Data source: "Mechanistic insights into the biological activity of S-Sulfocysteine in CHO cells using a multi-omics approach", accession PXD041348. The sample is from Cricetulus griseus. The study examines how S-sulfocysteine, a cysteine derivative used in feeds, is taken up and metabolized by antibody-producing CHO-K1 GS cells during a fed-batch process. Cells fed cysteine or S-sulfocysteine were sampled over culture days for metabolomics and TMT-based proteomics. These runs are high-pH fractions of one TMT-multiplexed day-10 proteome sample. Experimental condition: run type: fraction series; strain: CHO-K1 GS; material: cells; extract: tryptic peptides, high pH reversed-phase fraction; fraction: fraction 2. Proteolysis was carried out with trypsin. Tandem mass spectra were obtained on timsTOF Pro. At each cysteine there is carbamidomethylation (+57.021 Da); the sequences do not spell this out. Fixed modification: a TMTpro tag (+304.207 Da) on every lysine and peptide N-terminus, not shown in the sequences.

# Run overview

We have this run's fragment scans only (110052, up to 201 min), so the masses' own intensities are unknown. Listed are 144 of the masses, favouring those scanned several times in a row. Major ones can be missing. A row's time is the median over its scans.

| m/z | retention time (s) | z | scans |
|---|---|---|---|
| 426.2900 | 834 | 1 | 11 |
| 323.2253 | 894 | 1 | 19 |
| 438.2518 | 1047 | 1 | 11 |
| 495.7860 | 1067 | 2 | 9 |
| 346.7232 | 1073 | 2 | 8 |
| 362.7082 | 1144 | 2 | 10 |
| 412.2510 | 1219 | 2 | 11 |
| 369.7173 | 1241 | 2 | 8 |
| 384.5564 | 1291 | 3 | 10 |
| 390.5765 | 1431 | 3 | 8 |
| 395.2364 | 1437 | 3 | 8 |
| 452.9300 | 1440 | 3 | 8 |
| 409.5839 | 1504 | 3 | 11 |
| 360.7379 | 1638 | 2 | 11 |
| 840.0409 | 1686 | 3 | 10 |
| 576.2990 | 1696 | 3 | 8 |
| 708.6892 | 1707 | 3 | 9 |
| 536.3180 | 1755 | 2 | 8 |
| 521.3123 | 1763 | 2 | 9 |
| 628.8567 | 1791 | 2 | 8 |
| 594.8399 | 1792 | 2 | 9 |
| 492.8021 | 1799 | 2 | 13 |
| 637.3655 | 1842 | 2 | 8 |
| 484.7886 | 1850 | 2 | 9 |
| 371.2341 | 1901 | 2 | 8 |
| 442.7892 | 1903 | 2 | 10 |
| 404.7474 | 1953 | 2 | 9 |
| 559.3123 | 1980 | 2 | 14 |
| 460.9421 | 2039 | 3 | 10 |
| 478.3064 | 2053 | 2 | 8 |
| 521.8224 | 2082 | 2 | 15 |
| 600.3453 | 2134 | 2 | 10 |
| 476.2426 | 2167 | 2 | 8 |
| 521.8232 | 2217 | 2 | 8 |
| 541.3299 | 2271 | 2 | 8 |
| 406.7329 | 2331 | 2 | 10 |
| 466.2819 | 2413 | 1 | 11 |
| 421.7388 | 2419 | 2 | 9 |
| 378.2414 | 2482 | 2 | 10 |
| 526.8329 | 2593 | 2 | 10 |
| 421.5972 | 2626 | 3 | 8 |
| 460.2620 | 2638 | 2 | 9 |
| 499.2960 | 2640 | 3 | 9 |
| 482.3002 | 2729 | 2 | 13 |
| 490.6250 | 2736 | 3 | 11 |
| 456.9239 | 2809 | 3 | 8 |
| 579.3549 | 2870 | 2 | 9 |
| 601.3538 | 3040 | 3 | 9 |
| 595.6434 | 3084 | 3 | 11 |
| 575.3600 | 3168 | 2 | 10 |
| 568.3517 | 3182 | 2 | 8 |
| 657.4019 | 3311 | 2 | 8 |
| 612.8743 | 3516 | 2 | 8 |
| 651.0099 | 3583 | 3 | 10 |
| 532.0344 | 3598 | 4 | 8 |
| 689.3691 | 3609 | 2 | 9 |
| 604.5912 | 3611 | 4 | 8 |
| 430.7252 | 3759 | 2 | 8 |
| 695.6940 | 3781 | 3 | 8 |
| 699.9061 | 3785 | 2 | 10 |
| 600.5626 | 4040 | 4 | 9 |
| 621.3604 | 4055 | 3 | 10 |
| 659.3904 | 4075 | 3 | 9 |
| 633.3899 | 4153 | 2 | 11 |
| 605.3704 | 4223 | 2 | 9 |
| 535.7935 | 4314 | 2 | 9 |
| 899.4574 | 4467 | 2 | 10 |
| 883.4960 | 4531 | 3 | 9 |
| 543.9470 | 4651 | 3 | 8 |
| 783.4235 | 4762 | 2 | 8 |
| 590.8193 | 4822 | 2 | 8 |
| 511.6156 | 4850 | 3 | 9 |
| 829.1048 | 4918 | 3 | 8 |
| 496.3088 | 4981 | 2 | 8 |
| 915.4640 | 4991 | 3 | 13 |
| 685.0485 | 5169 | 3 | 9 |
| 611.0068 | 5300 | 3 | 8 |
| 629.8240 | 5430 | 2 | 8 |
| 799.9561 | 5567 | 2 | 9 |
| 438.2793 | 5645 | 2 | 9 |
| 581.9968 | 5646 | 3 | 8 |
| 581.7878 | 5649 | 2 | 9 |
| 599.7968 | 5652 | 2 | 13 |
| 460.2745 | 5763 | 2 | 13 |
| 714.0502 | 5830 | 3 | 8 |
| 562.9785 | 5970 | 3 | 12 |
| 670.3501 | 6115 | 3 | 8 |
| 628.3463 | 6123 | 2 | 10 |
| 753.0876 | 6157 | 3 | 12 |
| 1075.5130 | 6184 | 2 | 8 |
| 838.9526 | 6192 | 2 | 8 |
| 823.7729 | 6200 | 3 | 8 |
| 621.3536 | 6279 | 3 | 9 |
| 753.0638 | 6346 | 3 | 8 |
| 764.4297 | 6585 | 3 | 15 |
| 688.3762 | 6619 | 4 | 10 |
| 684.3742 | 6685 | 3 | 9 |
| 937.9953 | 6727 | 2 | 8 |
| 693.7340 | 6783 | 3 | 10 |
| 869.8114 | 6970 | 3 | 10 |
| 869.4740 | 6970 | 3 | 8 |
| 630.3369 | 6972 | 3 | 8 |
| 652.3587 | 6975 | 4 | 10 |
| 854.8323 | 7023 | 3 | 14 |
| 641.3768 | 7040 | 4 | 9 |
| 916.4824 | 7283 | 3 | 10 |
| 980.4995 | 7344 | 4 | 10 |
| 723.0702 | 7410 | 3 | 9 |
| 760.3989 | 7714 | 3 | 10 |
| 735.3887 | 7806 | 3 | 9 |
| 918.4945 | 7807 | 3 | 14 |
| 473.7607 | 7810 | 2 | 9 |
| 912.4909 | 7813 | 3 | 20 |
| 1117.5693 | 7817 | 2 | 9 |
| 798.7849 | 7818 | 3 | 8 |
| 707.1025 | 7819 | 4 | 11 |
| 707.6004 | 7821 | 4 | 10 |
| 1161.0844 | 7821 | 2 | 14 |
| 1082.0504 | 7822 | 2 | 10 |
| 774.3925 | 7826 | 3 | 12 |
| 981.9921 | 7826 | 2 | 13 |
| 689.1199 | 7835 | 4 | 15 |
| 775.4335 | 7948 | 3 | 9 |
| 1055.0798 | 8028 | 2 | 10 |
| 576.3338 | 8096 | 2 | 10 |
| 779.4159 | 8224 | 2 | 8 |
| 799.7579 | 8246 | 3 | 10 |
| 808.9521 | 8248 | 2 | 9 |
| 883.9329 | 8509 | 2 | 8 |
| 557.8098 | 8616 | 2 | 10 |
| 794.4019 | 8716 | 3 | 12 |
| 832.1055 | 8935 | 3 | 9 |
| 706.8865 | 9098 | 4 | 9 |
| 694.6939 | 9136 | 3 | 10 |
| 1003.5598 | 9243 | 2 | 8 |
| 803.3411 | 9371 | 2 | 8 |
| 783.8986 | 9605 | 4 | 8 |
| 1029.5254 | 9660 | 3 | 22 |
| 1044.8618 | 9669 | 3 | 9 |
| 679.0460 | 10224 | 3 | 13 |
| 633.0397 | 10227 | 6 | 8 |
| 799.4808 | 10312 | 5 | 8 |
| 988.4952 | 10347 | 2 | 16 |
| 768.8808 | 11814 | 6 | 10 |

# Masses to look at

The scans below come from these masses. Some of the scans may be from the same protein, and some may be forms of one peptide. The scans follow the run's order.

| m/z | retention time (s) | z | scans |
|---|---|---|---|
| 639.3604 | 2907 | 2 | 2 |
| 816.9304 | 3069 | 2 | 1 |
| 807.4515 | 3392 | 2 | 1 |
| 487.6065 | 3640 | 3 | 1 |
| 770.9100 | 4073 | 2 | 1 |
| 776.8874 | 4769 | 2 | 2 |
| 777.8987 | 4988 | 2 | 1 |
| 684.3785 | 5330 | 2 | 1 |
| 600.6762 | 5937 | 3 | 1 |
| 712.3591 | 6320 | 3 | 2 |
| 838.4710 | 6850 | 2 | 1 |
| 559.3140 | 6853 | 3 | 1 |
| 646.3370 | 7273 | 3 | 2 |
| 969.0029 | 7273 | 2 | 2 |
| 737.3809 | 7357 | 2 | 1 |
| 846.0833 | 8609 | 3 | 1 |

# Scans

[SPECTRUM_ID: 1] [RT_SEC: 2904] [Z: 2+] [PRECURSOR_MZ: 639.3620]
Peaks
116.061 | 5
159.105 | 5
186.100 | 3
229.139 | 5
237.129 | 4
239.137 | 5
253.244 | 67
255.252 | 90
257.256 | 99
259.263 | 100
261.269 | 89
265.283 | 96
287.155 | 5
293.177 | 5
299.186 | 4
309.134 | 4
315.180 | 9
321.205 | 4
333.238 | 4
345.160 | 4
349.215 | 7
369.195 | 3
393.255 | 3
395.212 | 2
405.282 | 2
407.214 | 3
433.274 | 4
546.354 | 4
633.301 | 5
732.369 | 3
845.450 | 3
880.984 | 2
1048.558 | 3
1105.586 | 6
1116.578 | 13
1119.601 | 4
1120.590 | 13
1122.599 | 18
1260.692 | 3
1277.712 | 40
Fragment assignments:
a1 405.282
b1 433.274
b2 546.354
y6 633.301
y7 732.369
y8 845.450
precursor 1277.712
Peptide: QIVGTENGR
Match confidence: 90%
Next best: none
From: Activating signal cointegrator 1 complex subunit 3 (Ascc3, A0A8C2LCW6)

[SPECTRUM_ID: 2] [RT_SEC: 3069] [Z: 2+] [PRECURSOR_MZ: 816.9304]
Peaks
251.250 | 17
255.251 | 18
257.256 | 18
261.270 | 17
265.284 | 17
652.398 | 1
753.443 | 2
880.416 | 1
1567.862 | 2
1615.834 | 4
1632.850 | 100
Fragment assignments:
y4 652.398
y5 753.443
b5 880.416
precursor 1632.850
Peptide: VCSNDTGSGK
Match confidence: 60%
Next best: none
From: DNA-directed RNA polymerase subunit beta (Polr1b, A0A8C2M4S2), if the peptide is right

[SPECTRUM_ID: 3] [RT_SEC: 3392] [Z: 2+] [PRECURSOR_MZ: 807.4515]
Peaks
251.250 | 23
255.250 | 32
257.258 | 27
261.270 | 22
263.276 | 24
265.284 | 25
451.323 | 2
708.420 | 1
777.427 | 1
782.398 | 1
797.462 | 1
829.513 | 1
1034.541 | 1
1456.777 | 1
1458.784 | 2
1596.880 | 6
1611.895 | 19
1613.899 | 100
Fragment assignments:
y1 451.323
y3 708.420
b7 1034.541
precursor 1613.899
Peptide: GSLSEQQEK
Match confidence: 90%
Next best: none
From: Protein bicaudal D homolog 2 isoform X2 (Bicd2, A0A9J7FT12)

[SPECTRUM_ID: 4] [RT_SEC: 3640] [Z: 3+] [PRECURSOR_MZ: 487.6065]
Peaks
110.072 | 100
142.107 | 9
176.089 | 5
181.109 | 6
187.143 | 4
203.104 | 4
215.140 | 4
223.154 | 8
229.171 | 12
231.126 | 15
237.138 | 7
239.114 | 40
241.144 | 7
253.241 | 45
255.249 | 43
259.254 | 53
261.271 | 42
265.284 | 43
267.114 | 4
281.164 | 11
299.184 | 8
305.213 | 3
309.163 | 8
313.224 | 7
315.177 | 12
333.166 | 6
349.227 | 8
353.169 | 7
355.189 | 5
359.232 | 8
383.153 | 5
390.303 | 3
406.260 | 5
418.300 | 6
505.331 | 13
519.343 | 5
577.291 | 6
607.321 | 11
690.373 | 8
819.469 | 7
Fragment assignments:
H immonium 110.072
cleaved tag 305.213
a1 390.303
b1 418.300
b2 505.331
y5 577.291
y6 690.373
Peptide: LSHELAETTR
Match confidence: 35%
Next best: none
From: Protein bicaudal D homolog 2 isoform X2 (Bicd2, A0A9J7FT12), if the peptide is right

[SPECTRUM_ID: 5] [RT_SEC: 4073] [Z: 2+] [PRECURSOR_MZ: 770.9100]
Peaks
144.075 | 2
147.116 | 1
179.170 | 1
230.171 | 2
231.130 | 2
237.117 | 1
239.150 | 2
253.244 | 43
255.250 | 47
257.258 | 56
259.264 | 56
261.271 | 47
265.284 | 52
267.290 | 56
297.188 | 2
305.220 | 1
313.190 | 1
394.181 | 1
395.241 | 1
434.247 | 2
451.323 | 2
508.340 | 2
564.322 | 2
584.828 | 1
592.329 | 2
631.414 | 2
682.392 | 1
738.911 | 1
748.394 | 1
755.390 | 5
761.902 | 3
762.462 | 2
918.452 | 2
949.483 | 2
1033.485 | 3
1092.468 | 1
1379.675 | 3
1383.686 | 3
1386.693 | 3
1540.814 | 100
Fragment assignments:
y1 451.323
y2 508.340
a3 564.322
b3 592.329
b4 755.390
precursor-H2O²⁺ 761.902
b5 918.452
y5 949.483
b6 1033.485
precursor 1540.814
Peptide: GTEYYDGK
Match confidence: 90%
Next best: none
From: Activating signal cointegrator 1 complex subunit 3 (Ascc3, A0A8C2LCW6)

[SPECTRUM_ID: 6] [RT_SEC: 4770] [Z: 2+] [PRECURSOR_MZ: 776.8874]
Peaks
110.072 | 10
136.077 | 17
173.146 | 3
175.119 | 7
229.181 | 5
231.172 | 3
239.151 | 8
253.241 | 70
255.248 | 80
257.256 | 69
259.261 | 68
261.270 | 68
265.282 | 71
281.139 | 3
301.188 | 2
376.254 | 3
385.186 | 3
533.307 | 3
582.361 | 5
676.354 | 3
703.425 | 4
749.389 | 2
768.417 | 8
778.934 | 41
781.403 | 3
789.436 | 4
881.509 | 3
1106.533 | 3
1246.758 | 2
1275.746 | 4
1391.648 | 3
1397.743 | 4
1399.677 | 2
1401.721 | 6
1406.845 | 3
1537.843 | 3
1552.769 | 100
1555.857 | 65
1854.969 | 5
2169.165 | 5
Fragment assignments:
Y immonium 136.077
y1 175.119
b1 376.254
b5 781.403
precursor 1552.769
Peptide: AAGYNFYGTER
Match confidence: 30%
Next best: none
From: DNA-directed RNA polymerase subunit beta (Polr1b, A0A8C2M4S2), if the peptide is right

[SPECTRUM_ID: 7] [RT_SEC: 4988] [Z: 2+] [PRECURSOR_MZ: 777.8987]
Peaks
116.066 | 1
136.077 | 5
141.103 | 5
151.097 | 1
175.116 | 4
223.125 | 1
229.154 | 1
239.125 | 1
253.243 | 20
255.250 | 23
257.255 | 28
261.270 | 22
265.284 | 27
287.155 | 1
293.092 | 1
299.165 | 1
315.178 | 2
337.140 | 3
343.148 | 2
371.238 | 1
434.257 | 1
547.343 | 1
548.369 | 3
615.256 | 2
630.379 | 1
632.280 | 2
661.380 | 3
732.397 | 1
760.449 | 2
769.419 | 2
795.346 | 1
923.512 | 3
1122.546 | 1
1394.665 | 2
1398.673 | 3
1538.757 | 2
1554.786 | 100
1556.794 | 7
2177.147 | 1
Fragment assignments:
Y immonium 136.077
y1 175.116
b1 434.257
b2 547.343
y5-NH3 615.256
y5 632.280
b3 661.380
b4 760.449
y6 795.346
b5 923.512
precursor 1554.786
Peptide: ELNVYPAECR
Match confidence: 90%
Next best: none
From: DNA-directed RNA polymerase subunit beta (Polr1b, A0A8C2M4S2)

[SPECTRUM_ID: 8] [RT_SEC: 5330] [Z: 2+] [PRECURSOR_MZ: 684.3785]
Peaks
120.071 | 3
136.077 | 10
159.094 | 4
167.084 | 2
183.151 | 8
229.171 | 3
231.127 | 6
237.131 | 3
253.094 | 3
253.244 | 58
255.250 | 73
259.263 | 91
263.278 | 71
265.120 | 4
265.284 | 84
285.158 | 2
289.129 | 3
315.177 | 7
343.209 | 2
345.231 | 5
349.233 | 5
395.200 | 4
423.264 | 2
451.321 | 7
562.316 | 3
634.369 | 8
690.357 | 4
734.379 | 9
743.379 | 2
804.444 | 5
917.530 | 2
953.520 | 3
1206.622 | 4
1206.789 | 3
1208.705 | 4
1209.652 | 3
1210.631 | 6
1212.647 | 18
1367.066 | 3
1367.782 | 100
Fragment assignments:
Y immonium 136.077
y3 395.200
b3 634.369
y6 734.379
Peptide: SIEPLEYGR
Match confidence: 90%
Next best: none
From: Activating signal cointegrator 1 complex subunit 3 (Ascc3, A0A8C2LCW6)

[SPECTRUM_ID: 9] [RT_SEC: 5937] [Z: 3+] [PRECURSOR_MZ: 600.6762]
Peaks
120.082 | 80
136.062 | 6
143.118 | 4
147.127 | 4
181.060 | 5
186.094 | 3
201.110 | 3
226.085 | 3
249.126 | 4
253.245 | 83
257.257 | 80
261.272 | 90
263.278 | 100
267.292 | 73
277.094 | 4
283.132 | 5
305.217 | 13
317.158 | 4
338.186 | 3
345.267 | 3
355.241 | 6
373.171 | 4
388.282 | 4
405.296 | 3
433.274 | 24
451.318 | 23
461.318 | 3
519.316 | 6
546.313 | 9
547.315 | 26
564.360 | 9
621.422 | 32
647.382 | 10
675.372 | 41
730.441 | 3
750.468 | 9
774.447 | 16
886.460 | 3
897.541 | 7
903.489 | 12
Fragment assignments:
F immonium 120.082
cleaved tag 305.217
b1 433.274
y1 451.318
a2 519.316
b2 547.315
y3 621.422
a3 647.382
b3 675.372
y4 750.468
b4 774.447
b5-NH3 886.460
y5 897.541
b5 903.489
Peptide: QNQVEFEGLK
Match confidence: 99%
Next best: none
From: Protein bicaudal D homolog 2 isoform X2 (Bicd2, A0A9J7FT12)

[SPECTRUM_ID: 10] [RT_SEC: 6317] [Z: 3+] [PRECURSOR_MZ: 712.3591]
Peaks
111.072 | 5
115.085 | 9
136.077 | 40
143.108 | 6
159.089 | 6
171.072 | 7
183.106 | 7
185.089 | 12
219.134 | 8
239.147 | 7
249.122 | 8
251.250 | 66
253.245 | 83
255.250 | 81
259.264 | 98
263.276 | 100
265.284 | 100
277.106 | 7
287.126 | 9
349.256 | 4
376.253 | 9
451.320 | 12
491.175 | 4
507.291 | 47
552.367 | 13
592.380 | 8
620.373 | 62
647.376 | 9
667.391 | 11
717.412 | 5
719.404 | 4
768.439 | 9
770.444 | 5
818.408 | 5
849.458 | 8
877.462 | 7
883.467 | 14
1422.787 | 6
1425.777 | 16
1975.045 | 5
Fragment assignments:
Y immonium 136.077
b1 376.253
y1 451.320
internal PDYD 491.175
b2 507.291
y2 552.367
a3 592.380
b3 620.373
y3 667.391
y4 768.439
a5 849.458
b5 877.462
y5 883.467
Peptide: AMLPCPDYDTDTK
Match confidence: 99%
Next best: none
From: Activating signal cointegrator 1 complex subunit 3 (Ascc3, A0A8C2LCW6)

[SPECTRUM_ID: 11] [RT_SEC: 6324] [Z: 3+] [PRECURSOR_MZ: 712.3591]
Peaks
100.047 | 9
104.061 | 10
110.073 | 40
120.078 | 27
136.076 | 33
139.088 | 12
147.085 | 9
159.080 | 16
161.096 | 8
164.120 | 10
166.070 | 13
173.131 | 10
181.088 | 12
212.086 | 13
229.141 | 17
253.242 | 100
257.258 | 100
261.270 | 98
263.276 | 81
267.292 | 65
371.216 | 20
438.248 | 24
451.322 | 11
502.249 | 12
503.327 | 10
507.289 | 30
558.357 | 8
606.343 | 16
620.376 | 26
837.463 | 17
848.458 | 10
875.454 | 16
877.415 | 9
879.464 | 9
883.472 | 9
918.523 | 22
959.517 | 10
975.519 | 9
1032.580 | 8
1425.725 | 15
Same precursor as scan 10 and at about the same time. Shared peaks include that scan's b2, b3, y1 and y5.
Fragment assignments:
Y immonium 136.076
y1 451.322
b2 507.289
b3 620.376
y5 883.472
Peptide: AMLPCPDYDTDTK
Match confidence: 90%
Next best: none
From: Activating signal cointegrator 1 complex subunit 3 (Ascc3, A0A8C2LCW6)

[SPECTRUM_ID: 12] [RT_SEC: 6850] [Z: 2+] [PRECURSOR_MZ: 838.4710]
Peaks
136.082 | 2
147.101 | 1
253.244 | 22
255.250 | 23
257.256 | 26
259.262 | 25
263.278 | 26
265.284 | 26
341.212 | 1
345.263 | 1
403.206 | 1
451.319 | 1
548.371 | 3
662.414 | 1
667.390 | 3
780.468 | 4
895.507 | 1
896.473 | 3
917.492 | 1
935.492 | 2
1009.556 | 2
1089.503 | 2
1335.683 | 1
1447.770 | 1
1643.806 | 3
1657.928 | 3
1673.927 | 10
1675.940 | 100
Fragment assignments:
y1 451.319
y3 667.390
y4 780.468
y5 895.507
b5 896.473
b6 1009.556
precursor 1675.940
Peptide: SEFIDLSEK
Match confidence: 90%
Next best: none
From: DNA-directed RNA polymerase subunit beta (Polr1b, A0A8C2M4S2)

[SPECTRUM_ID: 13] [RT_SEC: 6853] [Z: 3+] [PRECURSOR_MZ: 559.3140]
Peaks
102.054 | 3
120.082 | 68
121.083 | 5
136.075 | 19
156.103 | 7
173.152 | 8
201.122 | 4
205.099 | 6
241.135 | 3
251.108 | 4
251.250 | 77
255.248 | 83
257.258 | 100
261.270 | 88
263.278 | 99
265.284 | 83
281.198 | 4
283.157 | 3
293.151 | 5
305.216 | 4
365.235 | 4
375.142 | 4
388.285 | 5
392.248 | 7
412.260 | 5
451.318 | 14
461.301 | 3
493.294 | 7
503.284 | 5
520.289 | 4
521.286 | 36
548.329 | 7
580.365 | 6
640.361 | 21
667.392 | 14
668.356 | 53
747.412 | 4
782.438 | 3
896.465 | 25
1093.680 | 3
The same neutral mass as scan 12, in a different charge state and at about the same time. Recurring here: scan 12's b5, y1 and y3.
Fragment assignments:
E immonium 102.054
F immonium 120.082
cleaved tag 305.216
b1 392.248
y1 451.318
a2 493.294
b2 521.286
y2 580.365
a3 640.361
y3 667.392
b3 668.356
b5 896.465
Peptide: SEFIDLSEK
Match confidence: 90%
Next best: none
From: DNA-directed RNA polymerase subunit beta (Polr1b, A0A8C2M4S2)

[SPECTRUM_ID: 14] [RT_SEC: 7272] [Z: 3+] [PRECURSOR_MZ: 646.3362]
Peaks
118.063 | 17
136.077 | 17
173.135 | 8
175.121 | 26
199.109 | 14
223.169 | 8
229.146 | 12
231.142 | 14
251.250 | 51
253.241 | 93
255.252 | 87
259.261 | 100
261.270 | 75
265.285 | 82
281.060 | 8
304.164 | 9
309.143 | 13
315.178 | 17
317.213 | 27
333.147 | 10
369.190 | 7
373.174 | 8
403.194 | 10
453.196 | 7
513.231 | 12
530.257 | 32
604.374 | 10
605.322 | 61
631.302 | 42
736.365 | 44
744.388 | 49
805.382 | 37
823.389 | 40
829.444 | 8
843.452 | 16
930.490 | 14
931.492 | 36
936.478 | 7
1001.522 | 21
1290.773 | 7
Fragment assignments:
y1 175.121
y2 304.164
y4-NH3 513.231
y4 530.257
b3 605.322
y5 631.302
b4 736.365
y6 744.388
b5-H2O 805.382
b5 823.389
y7 843.452
y8 930.490
b6 936.478
y9 1001.522
Peptide: QGDMSLASVLTPEER
Match confidence: 99%
Next best: none
From: EPM2A-interacting protein 1 (Epm2aip1, G3HTA6)

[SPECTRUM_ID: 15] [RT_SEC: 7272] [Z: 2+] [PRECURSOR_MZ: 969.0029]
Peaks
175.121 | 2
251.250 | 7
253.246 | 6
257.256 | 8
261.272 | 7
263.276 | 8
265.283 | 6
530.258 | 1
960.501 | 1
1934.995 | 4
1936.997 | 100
Fragment assignments:
y1 175.121
y4 530.258
precursor-NH3²⁺ 960.501
precursor 1936.997
Peptide: QGDMSLASVLTPEER
Match confidence: 60%
Next best: none
From: EPM2A-interacting protein 1 (Epm2aip1, G3HTA6), if the peptide is right

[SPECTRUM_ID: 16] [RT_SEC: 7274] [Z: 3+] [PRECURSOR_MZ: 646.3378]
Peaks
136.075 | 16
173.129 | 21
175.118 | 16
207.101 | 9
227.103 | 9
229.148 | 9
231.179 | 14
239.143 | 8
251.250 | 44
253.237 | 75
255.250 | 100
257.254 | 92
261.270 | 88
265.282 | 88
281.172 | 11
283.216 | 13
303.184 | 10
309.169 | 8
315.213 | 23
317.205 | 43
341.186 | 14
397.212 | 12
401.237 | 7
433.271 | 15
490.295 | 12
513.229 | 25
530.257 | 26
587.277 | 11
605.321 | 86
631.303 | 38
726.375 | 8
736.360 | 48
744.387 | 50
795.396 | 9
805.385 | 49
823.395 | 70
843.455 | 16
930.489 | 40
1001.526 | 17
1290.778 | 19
Same precursor as scan 14 and at about the same time. Shared peaks include that scan's b5, y1, y4, y5, y6, y7, y8 and y9.
Fragment assignments:
y1 175.118
internal PE 227.103
internal SVLT 401.237
b1 433.271
b2 490.295
y4-NH3 513.229
y4 530.257
b3 605.321
y5 631.303
y6-H2O 726.375
b4 736.360
y6 744.387
a5 795.396
b5-H2O 805.385
b5 823.395
y7 843.455
y8 930.489
y9 1001.526
Peptide: QGDMSLASVLTPEER
Match confidence: 99%
Next best: none
From: EPM2A-interacting protein 1 (Epm2aip1, G3HTA6)

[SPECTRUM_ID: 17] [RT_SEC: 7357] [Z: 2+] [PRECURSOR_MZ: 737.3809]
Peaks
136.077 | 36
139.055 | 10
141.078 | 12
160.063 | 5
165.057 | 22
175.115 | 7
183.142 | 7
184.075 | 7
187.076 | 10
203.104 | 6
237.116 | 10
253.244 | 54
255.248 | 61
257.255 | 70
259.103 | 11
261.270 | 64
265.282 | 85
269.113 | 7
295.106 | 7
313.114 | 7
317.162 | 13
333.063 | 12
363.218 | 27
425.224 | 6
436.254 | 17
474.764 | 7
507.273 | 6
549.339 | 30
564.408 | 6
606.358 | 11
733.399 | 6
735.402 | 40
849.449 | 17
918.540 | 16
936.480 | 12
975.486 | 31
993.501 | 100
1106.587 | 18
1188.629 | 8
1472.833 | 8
Fragment assignments:
Y immonium 136.077
internal NSG 259.103
y2 269.113
b1 436.254
b2 549.339
b3 606.358
b4 735.402
b5 849.449
b6 936.480
b7-H2O 975.486
b7 993.501
b8 1106.587
b9-NH3 1188.629
Peptide: MIGENSGLVSY
Match confidence: 99%
Next best: none
From: EPM2A-interacting protein 1 (Epm2aip1, G3HTA6)

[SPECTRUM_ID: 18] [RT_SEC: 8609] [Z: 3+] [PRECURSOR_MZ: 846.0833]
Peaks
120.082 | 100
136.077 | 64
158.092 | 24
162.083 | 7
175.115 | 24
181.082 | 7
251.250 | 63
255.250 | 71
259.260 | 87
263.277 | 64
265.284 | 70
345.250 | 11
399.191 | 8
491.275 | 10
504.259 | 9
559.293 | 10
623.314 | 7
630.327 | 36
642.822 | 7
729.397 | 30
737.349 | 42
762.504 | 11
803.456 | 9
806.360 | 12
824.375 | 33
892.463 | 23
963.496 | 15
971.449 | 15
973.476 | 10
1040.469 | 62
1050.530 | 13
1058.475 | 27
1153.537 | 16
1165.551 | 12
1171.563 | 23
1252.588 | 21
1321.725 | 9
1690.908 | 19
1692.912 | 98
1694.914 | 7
Fragment assignments:
F immonium 120.082
Y immonium 136.077
y1-NH3 158.092
b2 491.275
y5 559.293
y6 630.327
y7 729.397
b4 737.349
b5-H2O 806.360
b5 824.375
y8 892.463
y9 963.496
b6 971.449
b7-H2O 1040.469
y10 1050.530
b7 1058.475
b8-H2O 1153.537
y11 1165.551
b8 1171.563
y12 1252.588
Peptide: GEMDSFSLISDSAYVAQNAAR
Match confidence: 99%
Next best: none
From: Activating signal cointegrator 1 complex subunit 3 (Ascc3, A0A8C2LCW6)

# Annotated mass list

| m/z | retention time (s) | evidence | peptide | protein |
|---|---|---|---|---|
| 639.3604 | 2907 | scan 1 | QIVGTENGR | Ascc3 |
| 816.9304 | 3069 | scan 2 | VCSNDTGSGK (uncertain) | Polr1b, if the peptide is right |
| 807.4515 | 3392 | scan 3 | GSLSEQQEK | Bicd2 |
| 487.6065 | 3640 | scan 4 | LSHELAETTR (only a guess) | Bicd2, if the peptide is right |
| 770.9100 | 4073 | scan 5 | GTEYYDGK | Ascc3 |
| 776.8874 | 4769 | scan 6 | AAGYNFYGTER (only a guess) | Polr1b, if the peptide is right |
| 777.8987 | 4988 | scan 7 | ELNVYPAECR | Polr1b |
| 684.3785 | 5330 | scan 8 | SIEPLEYGR | Ascc3 |
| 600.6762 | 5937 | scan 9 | QNQVEFEGLK | Bicd2 |
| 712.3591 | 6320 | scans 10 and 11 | AMLPCPDYDTDTK | Ascc3 |
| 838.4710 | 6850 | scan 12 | SEFIDLSEK | Polr1b |
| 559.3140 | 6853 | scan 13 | SEFIDLSEK | Polr1b |
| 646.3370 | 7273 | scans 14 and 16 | QGDMSLASVLTPEER | Epm2aip1 |
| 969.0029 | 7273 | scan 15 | QGDMSLASVLTPEER (uncertain) | Epm2aip1, if the peptide is right |
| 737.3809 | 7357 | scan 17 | MIGENSGLVSY | Epm2aip1 |
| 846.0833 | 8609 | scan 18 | GEMDSFSLISDSAYVAQNAAR | Ascc3 |

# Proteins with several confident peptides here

- Scans 1, 5, 8, 10, 11 and 18: 5 peptides of Activating signal cointegrator 1 complex subunit 3 (Ascc3, A0A8C2LCW6). These scans cover residues 79-87, 1108-1128, 1704-1711, 1849-1857 and 1942-1954 of its 2241 residues.
- Scans 3 and 9: 2 peptides of Protein bicaudal D homolog 2 isoform X2 (Bicd2, A0A9J7FT12). These scans cover residues 200-209 and 380-388 of its 851 residues. Scan 4 may belong here too.
- Scans 7, 12 and 13: 2 peptides of DNA-directed RNA polymerase subunit beta (Polr1b, A0A8C2M4S2). These scans cover residues 95-104 and 776-784 of its 1135 residues. Scans 2 and 6 may belong here too.
- Scans 14, 16 and 17: 2 peptides of EPM2A-interacting protein 1 (Epm2aip1, G3HTA6). These scans cover residues 83-97 and 253-263 of its 606 residues. Scan 15 may belong here too.